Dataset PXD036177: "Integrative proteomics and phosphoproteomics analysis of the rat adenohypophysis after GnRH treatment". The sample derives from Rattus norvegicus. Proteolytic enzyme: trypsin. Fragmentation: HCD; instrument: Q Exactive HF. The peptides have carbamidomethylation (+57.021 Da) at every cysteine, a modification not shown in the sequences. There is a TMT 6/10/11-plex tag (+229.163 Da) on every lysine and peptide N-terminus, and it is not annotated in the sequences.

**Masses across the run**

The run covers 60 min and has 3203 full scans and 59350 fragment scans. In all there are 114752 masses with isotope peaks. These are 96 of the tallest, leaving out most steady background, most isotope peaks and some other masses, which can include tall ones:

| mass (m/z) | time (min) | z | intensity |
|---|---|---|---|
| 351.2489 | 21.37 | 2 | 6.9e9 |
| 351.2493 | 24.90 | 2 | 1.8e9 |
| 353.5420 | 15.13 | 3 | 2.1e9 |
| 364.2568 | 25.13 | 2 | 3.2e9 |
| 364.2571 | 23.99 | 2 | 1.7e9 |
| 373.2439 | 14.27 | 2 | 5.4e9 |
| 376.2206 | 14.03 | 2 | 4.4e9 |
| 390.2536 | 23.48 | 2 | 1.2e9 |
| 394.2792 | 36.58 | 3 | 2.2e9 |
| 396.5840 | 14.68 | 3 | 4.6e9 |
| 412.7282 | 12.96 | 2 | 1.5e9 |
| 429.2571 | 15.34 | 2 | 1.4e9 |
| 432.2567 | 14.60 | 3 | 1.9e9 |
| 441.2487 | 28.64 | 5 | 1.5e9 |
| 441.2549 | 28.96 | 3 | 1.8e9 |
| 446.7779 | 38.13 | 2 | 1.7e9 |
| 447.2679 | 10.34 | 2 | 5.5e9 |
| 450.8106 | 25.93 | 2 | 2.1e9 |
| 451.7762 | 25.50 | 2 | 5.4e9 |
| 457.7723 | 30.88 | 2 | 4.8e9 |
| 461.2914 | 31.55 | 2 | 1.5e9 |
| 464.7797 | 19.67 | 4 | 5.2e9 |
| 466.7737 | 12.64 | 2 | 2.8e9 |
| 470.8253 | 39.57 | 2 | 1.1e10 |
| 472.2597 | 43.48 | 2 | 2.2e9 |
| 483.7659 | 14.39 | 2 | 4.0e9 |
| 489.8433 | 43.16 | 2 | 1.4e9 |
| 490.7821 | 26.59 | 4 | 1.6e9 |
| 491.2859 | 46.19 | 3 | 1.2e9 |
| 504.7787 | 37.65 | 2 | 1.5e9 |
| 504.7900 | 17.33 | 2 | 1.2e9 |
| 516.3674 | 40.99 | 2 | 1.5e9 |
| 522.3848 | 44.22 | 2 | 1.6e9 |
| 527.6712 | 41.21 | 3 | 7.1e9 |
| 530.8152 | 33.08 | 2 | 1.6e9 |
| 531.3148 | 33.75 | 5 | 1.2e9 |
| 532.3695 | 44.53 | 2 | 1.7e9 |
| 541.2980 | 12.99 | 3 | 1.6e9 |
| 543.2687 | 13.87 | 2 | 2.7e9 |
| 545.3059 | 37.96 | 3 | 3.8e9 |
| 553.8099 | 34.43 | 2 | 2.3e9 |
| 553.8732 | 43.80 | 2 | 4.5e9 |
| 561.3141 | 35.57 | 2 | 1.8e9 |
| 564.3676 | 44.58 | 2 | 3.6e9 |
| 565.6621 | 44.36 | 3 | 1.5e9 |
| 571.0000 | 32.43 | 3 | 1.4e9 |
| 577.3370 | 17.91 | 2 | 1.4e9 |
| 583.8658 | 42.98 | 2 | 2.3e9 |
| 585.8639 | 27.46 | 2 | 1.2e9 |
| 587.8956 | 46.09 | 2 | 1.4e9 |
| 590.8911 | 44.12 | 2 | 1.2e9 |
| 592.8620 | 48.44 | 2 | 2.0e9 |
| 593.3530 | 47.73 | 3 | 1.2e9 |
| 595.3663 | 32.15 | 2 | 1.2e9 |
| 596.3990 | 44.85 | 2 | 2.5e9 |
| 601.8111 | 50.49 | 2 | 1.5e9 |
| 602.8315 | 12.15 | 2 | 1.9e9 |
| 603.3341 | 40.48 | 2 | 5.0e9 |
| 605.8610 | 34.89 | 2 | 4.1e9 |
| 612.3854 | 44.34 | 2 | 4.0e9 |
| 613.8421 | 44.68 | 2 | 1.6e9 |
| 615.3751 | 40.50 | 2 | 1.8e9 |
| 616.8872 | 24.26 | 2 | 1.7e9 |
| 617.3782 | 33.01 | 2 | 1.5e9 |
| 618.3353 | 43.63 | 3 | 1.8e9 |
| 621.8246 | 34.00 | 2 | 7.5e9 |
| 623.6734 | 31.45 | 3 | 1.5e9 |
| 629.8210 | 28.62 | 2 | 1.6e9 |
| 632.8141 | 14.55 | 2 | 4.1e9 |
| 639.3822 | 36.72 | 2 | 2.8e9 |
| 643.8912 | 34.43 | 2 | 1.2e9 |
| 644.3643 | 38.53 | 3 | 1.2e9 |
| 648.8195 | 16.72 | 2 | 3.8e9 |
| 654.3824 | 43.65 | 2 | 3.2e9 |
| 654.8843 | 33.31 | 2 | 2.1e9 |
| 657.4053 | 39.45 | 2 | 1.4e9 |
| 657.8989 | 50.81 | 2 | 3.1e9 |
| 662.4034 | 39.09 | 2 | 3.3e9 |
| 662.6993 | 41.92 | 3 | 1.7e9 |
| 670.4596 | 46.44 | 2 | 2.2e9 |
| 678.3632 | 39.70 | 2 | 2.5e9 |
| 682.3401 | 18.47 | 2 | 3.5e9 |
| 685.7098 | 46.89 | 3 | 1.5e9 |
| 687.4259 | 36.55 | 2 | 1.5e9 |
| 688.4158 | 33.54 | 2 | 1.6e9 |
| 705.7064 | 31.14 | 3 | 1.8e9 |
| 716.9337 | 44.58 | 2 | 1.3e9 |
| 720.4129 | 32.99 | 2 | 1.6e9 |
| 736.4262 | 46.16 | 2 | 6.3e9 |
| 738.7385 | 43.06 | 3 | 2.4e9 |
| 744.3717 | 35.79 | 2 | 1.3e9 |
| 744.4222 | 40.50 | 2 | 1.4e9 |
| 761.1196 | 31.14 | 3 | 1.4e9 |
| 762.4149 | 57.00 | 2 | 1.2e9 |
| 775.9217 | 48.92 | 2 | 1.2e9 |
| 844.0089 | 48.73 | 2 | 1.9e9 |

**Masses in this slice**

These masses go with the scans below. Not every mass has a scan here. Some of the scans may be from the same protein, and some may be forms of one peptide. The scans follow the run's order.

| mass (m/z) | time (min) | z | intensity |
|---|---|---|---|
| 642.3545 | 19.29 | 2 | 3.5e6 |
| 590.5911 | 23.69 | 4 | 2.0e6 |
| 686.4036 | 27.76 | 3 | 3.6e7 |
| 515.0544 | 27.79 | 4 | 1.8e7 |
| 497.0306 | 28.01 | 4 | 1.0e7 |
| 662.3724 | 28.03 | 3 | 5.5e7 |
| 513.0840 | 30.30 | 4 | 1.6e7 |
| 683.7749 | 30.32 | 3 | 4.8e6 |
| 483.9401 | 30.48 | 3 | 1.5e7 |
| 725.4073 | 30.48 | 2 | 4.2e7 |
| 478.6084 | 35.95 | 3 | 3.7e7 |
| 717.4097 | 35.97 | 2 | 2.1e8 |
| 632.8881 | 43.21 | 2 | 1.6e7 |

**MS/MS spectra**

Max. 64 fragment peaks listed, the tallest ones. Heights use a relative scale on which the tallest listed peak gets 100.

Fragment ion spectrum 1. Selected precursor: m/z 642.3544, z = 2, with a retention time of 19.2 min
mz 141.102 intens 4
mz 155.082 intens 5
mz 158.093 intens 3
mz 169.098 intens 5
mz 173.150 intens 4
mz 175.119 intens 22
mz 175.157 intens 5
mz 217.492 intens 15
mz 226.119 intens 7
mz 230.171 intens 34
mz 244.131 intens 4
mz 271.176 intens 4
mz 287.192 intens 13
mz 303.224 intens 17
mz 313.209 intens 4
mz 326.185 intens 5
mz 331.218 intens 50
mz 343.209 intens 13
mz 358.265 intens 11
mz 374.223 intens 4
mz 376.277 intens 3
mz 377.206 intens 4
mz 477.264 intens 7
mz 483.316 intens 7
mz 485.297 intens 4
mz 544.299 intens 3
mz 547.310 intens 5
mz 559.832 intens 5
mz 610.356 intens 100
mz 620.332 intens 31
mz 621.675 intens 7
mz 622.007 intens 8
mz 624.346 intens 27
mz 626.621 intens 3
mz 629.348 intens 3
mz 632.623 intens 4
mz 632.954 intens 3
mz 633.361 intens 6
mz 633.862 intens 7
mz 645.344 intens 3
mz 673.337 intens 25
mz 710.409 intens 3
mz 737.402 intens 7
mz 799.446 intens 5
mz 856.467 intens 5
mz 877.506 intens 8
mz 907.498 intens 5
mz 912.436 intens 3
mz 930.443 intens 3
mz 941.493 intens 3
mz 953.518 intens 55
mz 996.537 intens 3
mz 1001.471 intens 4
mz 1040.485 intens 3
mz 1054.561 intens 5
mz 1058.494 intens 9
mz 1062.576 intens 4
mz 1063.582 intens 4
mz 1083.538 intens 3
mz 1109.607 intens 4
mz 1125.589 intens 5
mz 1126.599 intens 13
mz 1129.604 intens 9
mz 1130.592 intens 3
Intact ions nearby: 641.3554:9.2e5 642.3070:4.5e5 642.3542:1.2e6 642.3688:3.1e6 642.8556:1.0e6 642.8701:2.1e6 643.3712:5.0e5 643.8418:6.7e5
Matched peaks:
175.119  y(1)+
343.209  y(3)+
737.402  y(7)+
907.498  y(9)+
377.206  b(1)+
547.310  b(3)+
941.493  b(7)+
1109.607  b(9)+
158.093  y(1)-NH3+
326.185  y(3)-NH3+
483.316  b(3)-CH4SO+
610.356  parent-CH4SO++
230.171  cleaved tag
Rank 1: M(ox)VAPPAEPAR
Assignment confidence: 90%

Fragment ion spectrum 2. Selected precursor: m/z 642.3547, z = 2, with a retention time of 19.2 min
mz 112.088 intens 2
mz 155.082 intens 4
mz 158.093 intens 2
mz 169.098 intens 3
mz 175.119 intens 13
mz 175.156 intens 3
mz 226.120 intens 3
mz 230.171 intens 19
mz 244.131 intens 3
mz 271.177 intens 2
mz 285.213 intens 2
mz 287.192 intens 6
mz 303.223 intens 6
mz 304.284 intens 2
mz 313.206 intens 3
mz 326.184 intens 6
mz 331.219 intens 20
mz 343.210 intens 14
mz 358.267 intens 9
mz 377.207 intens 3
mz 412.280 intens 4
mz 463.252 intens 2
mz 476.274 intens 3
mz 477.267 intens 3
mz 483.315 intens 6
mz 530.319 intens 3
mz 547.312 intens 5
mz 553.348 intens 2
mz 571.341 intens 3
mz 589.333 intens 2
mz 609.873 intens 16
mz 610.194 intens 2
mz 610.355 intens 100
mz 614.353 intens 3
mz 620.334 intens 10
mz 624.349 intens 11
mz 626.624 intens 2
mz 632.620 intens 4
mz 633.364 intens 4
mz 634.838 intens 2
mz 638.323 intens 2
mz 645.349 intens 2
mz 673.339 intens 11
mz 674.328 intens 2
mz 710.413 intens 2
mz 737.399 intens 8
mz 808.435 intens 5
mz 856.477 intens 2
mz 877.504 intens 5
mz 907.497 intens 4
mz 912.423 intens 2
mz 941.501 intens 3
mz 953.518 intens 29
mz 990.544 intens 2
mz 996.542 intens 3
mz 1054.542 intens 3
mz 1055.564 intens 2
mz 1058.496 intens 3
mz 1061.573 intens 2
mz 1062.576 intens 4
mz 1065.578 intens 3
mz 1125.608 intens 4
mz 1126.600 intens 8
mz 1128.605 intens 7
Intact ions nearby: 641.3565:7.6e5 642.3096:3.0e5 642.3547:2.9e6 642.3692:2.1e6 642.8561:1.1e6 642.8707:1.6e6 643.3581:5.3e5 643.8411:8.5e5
The same precursor as scan 1 and at about the same time. Recurring here: that scan's b(1)+, b(3)+, b(7)+, y(1)+, y(3)+, y(7)+ and y(9)+.
Matched peaks:
175.119  y(1)+
343.210  y(3)+
737.399  y(7)+
808.435  y(8)+
907.497  y(9)+
377.207  b(1)+
476.274  b(2)+
547.312  b(3)+
941.501  b(7)+
158.093  y(1)-NH3+
326.184  y(3)-NH3+
412.280  b(2)-CH4SO+
483.315  b(3)-CH4SO+
877.504  b(7)-CH4SO+
610.355  parent-CH4SO++
112.088  Imm-R-NH3
230.171  cleaved tag
Rank 1: M(ox)VAPPAEPAR
Assignment confidence: 99%

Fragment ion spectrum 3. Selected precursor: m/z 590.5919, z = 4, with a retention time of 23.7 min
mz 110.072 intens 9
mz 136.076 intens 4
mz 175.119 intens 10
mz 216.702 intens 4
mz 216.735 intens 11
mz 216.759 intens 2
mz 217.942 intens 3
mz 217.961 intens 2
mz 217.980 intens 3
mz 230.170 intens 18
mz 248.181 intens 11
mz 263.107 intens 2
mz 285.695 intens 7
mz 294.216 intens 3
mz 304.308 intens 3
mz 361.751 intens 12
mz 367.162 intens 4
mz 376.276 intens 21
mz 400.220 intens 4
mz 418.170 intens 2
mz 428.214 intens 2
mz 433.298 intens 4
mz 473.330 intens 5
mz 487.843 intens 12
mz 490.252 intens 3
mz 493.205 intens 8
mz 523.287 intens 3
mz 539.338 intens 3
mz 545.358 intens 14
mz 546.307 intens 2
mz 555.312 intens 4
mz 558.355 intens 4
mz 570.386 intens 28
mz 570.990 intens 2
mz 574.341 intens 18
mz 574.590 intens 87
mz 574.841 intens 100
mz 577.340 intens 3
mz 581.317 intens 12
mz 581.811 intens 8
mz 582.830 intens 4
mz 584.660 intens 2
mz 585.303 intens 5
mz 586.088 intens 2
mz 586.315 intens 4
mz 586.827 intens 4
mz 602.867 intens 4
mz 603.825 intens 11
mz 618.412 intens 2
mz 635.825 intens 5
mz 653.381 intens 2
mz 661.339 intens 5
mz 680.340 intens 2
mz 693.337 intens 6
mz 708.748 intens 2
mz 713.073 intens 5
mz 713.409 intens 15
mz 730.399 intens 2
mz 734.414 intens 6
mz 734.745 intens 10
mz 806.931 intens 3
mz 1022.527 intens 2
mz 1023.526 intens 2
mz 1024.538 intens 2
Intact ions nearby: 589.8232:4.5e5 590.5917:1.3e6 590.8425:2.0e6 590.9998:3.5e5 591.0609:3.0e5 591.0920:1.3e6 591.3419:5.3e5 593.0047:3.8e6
Matched peaks:
376.276  y(1)+
487.843  y(4)++
545.358  y(5)++
602.867  y(6)++
294.216  b(1)++
635.825  b(6)++
693.337  b(7)++
574.590  parent-CH4SO++++
586.088  parent-H2O++++
136.076  Imm-Y
230.170  cleaved tag
574.841  parent-CH4SO++++ iso1
Rank 1: KYM(ox)EEN(deam)DQLKK
Assignment confidence: 45%

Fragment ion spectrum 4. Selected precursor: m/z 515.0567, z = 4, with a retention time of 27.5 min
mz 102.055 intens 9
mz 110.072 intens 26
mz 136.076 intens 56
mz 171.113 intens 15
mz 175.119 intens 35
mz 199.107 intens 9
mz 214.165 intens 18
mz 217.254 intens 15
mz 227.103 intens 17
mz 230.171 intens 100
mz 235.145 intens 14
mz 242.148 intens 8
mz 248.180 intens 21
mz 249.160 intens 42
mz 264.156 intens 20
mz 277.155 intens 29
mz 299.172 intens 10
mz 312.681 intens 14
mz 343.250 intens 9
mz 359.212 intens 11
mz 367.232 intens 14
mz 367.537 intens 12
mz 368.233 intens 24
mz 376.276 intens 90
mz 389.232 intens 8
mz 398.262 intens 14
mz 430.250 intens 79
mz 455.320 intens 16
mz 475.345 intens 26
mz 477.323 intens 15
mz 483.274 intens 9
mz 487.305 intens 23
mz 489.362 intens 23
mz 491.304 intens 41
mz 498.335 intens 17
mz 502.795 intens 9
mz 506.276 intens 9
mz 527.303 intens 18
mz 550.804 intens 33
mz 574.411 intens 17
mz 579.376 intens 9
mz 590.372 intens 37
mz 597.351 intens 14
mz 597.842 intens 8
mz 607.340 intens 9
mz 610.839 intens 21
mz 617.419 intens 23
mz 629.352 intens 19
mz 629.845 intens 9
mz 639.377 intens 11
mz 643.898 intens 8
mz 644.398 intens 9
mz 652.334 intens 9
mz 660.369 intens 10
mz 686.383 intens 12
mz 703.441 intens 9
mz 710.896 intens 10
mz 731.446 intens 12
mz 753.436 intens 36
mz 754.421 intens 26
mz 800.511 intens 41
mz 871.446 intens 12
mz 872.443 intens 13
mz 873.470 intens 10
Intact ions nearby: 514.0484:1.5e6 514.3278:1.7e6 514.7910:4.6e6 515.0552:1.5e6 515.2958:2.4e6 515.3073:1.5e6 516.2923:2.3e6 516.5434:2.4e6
Matched peaks:
376.276  y(1)+
475.345  y(2)+
574.411  y(3)+
800.511  y(5)+
579.376  y(6)++
643.898  y(7)++
359.212  b(1)+
430.250  b(2)+
527.303  b(3)+
629.352  b(7)++
102.055  Imm-E
230.171  cleaved tag
644.398  y(7)++ iso1
Rank 1: EAPPM(ox)EKPEVVK
Assignment confidence: 99%

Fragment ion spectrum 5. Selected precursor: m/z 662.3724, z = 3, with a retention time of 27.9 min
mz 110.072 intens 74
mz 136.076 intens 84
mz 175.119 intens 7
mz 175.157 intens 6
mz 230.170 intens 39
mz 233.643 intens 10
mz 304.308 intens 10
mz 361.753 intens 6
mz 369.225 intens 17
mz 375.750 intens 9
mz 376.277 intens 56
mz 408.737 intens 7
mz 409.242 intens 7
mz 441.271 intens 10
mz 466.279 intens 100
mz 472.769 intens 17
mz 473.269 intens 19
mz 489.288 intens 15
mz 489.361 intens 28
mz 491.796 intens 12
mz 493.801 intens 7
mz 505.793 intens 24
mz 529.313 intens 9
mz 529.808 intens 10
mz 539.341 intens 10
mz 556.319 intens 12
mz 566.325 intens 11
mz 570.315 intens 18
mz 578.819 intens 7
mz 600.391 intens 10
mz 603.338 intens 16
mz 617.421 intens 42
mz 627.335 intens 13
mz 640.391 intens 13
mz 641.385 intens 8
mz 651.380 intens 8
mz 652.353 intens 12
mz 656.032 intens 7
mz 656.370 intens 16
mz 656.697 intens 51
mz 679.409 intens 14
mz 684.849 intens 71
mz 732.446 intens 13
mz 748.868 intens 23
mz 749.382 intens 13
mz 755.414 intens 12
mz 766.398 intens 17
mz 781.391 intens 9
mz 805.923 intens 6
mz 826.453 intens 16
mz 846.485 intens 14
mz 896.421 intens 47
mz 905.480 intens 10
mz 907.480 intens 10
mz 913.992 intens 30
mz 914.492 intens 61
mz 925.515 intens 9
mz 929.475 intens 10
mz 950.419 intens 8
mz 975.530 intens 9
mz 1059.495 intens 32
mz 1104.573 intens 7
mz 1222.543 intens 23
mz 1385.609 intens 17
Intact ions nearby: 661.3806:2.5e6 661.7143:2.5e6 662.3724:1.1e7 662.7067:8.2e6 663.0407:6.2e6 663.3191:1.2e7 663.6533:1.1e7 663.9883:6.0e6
Matched peaks:
376.277  y(1)+
489.361  y(2)+
617.421  y(3)+
732.446  y(4)+
846.485  y(5)+
975.530  y(6)+
1104.573  y(7)+
375.750  b(2)++
441.271  b(3)++
505.793  b(4)++
570.315  b(5)++
627.335  b(6)++
684.849  b(7)++
600.391  y(3)-NH3+
656.370  parent-H2O+++
656.697  parent-NH3+++
136.076  Imm-Y
230.170  cleaved tag
Rank 1: KYMEENDQLK
Assignment confidence: 99%
Likely co-fragmented peptide: STAYEDYYYHPPPR, 3+, precursor 663.32. Ions: y(1)+ 175.119, y(3)+ 369.225, y(4)+ 466.279, b(3)+ 489.288, y(5)+ 603.338, b(4)+ 652.353, y(6)+ 766.398, b(5)+ 781.391, b(6)+ 896.421, b(8)+ 1222.543, b(9)+ 1385.609

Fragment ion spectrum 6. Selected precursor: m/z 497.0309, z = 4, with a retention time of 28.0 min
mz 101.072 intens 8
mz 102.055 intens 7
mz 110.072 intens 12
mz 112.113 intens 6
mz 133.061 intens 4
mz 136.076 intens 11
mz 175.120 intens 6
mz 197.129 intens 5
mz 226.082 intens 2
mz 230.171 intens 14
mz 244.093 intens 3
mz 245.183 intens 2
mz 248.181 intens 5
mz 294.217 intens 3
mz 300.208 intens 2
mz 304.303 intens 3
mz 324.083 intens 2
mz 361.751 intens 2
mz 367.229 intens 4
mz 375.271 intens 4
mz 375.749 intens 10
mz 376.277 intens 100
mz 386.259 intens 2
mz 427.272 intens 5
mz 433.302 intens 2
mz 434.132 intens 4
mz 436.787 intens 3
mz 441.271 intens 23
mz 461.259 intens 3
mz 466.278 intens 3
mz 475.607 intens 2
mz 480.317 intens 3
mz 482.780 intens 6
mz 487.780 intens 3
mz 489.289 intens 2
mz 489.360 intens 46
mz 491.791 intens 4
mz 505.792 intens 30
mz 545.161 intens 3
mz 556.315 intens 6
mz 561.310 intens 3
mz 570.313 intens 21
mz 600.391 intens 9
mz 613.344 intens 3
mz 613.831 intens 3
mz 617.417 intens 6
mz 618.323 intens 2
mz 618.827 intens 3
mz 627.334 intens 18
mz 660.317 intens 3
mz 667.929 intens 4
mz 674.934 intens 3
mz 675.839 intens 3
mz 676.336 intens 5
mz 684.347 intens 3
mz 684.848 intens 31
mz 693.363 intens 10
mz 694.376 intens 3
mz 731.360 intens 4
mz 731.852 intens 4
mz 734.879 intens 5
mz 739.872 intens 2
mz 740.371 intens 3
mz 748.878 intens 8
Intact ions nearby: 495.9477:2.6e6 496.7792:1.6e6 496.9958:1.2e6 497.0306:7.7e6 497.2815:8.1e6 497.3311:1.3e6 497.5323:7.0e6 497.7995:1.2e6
Same neutral mass as scan 5, in a different charge state and at about the same time. The peaks in common include scan 5's b(3)++, b(4)++, b(5)++, b(6)++, b(7)++, y(1)+, y(2)+ and y(3)+.
Matched peaks:
376.277  y(1)+
489.360  y(2)+
245.183  y(2)++
617.417  y(3)+
294.217  b(1)++
375.749  b(2)++
441.271  b(3)++
505.792  b(4)++
570.313  b(5)++
627.334  b(6)++
684.848  b(7)++
748.878  b(8)++
600.391  y(3)-NH3+
561.310  b(5)-H2O++
618.827  b(6)-NH3++
675.839  b(7)-H2O++
676.336  b(7)-NH3++
739.872  b(8)-H2O++
740.371  b(8)-NH3++
226.082  internal EN-H2O
244.093  internal EN
101.072  Imm-Q
102.055  Imm-E
136.076  Imm-Y
230.171  cleaved tag
Rank 1: KYMEENDQLK
Assignment confidence: 99%

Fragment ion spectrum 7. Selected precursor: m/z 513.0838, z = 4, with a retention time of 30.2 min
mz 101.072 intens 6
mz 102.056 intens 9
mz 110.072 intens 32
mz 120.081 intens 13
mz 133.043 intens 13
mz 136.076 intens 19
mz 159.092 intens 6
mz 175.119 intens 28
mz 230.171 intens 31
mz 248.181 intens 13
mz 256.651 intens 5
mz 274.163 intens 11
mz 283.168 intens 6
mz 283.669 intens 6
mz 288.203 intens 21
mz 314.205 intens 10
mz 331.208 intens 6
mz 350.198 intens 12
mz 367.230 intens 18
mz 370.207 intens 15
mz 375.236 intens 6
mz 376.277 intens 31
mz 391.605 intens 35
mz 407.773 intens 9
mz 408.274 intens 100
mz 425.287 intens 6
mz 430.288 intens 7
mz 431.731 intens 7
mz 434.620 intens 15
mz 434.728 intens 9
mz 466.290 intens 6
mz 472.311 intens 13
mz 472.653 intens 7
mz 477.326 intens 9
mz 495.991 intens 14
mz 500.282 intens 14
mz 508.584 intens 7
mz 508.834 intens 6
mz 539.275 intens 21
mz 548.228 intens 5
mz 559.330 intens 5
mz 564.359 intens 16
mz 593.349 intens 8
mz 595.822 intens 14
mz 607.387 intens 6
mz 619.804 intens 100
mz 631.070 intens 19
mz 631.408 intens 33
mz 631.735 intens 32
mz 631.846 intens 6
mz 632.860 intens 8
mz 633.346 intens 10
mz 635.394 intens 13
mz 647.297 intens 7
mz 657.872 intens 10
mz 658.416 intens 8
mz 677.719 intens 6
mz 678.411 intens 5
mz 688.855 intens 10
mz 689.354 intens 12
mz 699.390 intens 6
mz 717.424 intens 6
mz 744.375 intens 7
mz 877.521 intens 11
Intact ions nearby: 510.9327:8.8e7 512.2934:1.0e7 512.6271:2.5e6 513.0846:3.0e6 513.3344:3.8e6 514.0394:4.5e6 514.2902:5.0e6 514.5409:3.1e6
Matched peaks:
376.277  y(1)+
477.326  y(2)+
564.359  y(3)+
635.394  y(4)+
877.521  y(6)+
391.605  b(4)+++
434.620  b(5)+++
472.311  b(6)+++
495.991  b(7)+++
508.584  parent-H2O++++
102.056  Imm-E
230.171  cleaved tag
508.834  parent-H2O++++ iso1
Rank 1: KLKDELASTK
Assignment confidence: 99%

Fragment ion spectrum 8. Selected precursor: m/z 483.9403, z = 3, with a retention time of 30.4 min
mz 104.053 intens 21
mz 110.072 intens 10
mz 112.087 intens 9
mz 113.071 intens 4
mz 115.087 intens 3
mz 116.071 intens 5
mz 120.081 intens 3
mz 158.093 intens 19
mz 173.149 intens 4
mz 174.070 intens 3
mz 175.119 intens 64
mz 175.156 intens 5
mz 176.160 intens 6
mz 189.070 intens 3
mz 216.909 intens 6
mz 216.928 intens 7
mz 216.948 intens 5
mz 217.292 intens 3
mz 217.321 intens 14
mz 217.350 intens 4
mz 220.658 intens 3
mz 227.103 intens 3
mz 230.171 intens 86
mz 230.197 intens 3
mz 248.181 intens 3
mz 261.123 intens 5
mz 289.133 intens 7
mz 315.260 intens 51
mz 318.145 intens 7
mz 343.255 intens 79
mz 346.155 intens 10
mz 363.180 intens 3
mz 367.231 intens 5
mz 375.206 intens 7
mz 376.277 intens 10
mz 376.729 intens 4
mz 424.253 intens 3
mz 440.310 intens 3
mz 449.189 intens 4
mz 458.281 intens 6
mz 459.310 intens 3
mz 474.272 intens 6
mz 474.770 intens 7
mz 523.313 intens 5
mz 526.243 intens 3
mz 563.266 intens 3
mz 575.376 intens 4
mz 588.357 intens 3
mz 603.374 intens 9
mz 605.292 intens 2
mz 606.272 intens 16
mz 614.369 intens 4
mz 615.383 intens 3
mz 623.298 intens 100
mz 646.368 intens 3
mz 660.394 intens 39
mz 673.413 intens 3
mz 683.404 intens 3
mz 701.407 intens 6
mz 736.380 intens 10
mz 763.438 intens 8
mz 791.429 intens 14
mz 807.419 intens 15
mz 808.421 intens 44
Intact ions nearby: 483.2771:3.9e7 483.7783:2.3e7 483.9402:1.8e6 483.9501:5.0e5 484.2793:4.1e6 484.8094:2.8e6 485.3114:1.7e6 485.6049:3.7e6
Matched peaks:
376.277  y(1)+
523.313  y(2)+
375.206  y(4)++
343.255  b(1)+
458.281  b(2)+
614.369  b(4)+
701.407  b(5)+
459.310  y(2)-CH4SO+
588.357  y(3)-CH4SO+
683.404  b(5)-H2O+
315.260  a(1)+
673.413  a(5)+
104.053  Imm-M
230.171  cleaved tag
Rank 1: LDVGSPEM(ox)K
Assignment confidence: 98%

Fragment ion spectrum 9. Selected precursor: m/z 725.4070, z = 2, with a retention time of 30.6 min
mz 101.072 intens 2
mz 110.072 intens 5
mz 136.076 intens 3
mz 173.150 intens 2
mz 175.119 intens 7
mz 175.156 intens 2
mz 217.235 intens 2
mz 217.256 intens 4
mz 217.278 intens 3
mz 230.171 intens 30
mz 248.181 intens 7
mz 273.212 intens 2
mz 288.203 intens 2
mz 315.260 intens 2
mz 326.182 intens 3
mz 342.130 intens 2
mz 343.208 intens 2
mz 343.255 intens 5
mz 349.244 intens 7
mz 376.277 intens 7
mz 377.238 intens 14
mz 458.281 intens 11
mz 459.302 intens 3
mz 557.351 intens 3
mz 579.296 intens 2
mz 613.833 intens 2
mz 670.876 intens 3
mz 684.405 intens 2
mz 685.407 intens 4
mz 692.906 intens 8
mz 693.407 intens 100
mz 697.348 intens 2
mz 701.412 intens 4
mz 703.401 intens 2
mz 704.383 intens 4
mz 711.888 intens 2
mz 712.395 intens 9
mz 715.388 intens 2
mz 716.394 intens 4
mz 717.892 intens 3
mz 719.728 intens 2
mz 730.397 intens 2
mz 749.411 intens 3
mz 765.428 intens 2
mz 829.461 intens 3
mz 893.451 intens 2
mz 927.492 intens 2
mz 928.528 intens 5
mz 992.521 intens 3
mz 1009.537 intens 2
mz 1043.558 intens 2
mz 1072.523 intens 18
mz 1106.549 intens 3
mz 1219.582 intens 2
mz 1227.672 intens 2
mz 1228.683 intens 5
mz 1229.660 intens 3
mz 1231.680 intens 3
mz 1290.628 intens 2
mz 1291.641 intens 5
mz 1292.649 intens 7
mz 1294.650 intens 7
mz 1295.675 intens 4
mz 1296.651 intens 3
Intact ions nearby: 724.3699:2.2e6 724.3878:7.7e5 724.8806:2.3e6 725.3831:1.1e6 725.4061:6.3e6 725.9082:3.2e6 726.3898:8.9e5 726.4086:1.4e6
Same neutral mass as scan 8, in a different charge state and at about the same time. Recurring here: that scan's b(1)+, b(2)+, b(5)+ and y(1)+.
Matched peaks:
376.277  y(1)+
749.411  y(4)+
893.451  y(6)+
992.521  y(7)+
343.255  b(1)+
458.281  b(2)+
557.351  b(3)+
701.412  b(5)+
927.492  b(7)+
685.407  y(4)-CH4SO+
829.461  y(6)-CH4SO+
928.528  y(7)-CH4SO+
1043.558  y(8)-CH4SO+
315.260  a(1)+
693.407  parent-CH4SO++
716.394  parent-H2O++
230.171  cleaved tag
Rank 1: LDVGSPEM(ox)K
Assignment confidence: 90%

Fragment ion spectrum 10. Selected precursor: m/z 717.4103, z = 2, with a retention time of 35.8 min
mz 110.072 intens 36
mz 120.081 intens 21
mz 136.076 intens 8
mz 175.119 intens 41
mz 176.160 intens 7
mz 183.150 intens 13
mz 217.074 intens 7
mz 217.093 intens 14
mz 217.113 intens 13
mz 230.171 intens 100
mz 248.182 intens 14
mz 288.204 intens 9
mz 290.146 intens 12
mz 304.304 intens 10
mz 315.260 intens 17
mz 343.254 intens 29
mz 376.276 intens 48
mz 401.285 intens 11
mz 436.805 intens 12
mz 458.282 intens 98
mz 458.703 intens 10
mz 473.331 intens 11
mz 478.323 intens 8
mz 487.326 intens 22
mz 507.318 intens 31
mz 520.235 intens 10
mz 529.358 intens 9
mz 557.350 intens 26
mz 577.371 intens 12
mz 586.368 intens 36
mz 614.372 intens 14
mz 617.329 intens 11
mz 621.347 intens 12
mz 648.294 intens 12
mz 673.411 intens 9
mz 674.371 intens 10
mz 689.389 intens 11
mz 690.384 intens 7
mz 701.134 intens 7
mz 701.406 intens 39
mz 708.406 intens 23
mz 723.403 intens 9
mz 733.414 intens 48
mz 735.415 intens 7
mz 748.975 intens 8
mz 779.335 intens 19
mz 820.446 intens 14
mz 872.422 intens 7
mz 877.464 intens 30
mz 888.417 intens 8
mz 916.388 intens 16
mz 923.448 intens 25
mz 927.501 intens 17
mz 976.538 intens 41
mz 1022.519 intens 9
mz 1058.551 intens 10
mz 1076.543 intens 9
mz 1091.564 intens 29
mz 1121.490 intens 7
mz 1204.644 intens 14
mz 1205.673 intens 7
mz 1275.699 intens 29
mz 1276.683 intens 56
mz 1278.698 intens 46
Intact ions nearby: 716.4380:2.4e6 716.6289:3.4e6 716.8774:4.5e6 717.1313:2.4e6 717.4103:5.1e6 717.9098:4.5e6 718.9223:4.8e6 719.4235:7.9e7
Compared with scan 8, this peptide measures about 15.99 Da lighter. The peaks in common include that scan's b(1)+, b(2)+, b(4)+, b(5)+ and y(1)+. Moved by the same mass: scan 8's y(2)+ to 507.318.
Matched peaks:
376.276  y(1)+
507.318  y(2)+
733.414  y(4)+
820.446  y(5)+
877.464  y(6)+
976.538  y(7)+
1091.564  y(8)+
343.254  b(1)+
458.282  b(2)+
557.350  b(3)+
614.372  b(4)+
701.406  b(5)+
927.501  b(7)+
1058.551  b(8)+
315.260  a(1)+
529.358  a(3)+
673.411  a(5)+
708.406  parent-H2O++
230.171  cleaved tag
Rank 1: LDVGSPEMK
Assignment confidence: 99%

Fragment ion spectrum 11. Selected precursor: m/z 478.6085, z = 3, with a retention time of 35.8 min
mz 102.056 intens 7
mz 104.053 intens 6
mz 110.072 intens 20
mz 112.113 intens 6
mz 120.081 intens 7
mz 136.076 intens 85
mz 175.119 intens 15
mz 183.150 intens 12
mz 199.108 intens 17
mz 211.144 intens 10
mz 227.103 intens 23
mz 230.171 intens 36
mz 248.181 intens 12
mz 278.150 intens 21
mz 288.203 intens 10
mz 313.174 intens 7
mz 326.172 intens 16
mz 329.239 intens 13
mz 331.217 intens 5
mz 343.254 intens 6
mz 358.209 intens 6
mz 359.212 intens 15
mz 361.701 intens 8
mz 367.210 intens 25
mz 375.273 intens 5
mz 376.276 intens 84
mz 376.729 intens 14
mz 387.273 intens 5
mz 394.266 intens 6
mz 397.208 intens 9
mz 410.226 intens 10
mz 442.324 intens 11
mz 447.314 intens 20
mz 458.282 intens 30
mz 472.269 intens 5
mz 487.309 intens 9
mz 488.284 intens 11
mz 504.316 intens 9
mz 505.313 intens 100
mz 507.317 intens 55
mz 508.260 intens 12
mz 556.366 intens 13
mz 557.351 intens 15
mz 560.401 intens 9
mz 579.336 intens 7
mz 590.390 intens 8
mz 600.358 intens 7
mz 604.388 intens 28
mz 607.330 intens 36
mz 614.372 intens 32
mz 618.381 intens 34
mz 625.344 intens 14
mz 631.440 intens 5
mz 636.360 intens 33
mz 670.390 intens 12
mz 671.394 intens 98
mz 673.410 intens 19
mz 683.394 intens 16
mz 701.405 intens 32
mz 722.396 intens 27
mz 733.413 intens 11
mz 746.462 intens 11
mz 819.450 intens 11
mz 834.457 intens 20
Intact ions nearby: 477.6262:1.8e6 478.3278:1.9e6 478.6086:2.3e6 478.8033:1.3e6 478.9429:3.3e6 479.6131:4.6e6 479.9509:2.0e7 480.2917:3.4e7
Same neutral mass as scan 10, in a different charge state and at about the same time. Shared peaks include scan 10's b(1)+, b(2)+, b(3)+, b(4)+, b(5)+, y(1)+, y(2)+ and y(4)+.
Matched peaks:
376.276  y(1)+
507.317  y(2)+
636.360  y(3)+
733.413  y(4)+
367.210  y(4)++
343.254  b(1)+
458.282  b(2)+
557.351  b(3)+
614.372  b(4)+
701.405  b(5)+
358.209  y(4)-H2O++
683.394  b(5)-H2O+
673.410  a(5)+
102.056  Imm-E
104.053  Imm-M
230.171  cleaved tag
Rank 1: LDVGSPEMK
Assignment confidence: 99%

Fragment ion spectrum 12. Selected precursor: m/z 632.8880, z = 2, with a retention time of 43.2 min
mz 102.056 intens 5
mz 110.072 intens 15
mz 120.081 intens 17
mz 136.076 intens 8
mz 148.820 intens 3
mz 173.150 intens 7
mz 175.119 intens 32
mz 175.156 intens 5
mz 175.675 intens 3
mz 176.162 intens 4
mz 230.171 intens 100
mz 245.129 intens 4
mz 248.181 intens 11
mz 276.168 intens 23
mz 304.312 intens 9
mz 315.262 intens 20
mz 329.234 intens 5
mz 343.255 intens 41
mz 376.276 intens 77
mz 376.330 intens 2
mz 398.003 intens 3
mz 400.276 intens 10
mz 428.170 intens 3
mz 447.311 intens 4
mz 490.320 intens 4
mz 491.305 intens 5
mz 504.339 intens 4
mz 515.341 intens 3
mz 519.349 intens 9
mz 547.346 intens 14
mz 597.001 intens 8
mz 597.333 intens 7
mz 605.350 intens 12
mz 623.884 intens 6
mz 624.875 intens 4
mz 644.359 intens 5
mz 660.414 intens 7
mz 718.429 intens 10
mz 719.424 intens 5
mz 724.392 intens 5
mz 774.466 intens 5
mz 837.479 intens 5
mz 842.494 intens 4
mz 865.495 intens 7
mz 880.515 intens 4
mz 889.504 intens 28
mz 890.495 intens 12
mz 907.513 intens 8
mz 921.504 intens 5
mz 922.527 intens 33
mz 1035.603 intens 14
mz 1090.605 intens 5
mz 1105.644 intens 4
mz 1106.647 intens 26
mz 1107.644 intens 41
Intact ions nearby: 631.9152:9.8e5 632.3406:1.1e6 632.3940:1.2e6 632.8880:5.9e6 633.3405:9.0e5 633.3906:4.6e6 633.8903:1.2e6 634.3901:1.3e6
Matched peaks:
376.276  y(1)+
491.305  y(2)+
605.350  y(3)+
718.429  y(4)+
865.495  y(5)+
922.527  y(6)+
343.255  b(1)+
400.276  b(2)+
547.346  b(3)+
774.466  b(5)+
889.504  b(6)+
315.262  a(1)+
519.349  a(3)+
623.884  parent-H2O++
120.081  Imm-F
230.171  cleaved tag
Rank 1: IGFLNDK
Assignment confidence: 99%

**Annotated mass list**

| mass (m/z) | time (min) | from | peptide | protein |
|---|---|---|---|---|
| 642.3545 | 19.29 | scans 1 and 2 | M(ox)VAPPAEPAR | Ldb1 |
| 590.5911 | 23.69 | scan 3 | KYM(ox)EEN(deam)DQLKK (only a guess) | Bcap31, if the peptide is right |
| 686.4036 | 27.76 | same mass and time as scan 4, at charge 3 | EAPPM(ox)EKPEVVK | Rps15 |
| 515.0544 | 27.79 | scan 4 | EAPPM(ox)EKPEVVK | Rps15 |
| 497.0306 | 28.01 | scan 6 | KYMEENDQLK | Bcap31 |
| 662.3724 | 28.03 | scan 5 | KYMEENDQLK | Bcap31 |
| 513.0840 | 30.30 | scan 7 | KLKDELASTK | Bcap31 |
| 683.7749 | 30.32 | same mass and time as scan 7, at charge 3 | KLKDELASTK | Bcap31 |
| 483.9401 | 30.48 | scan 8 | LDVGSPEM(ox)K | Bcap31 |
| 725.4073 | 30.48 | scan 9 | LDVGSPEM(ox)K | Bcap31 |
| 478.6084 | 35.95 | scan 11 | LDVGSPEMK | Bcap31 |
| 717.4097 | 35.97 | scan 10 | LDVGSPEMK | Bcap31 |
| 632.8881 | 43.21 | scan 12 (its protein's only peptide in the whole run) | IGFLNDK | Nt5c3b (rests on one peptide) |

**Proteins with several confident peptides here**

- Scans 5, 6, 7, 8, 9, 10 and 11: 3 peptides of B-cell receptor-associated protein (Bcap31, A0A0G2JXK2). These scans cover residues 183-192, 202-210 and 223-232 of its 279 residues. Scan 3 may belong here too.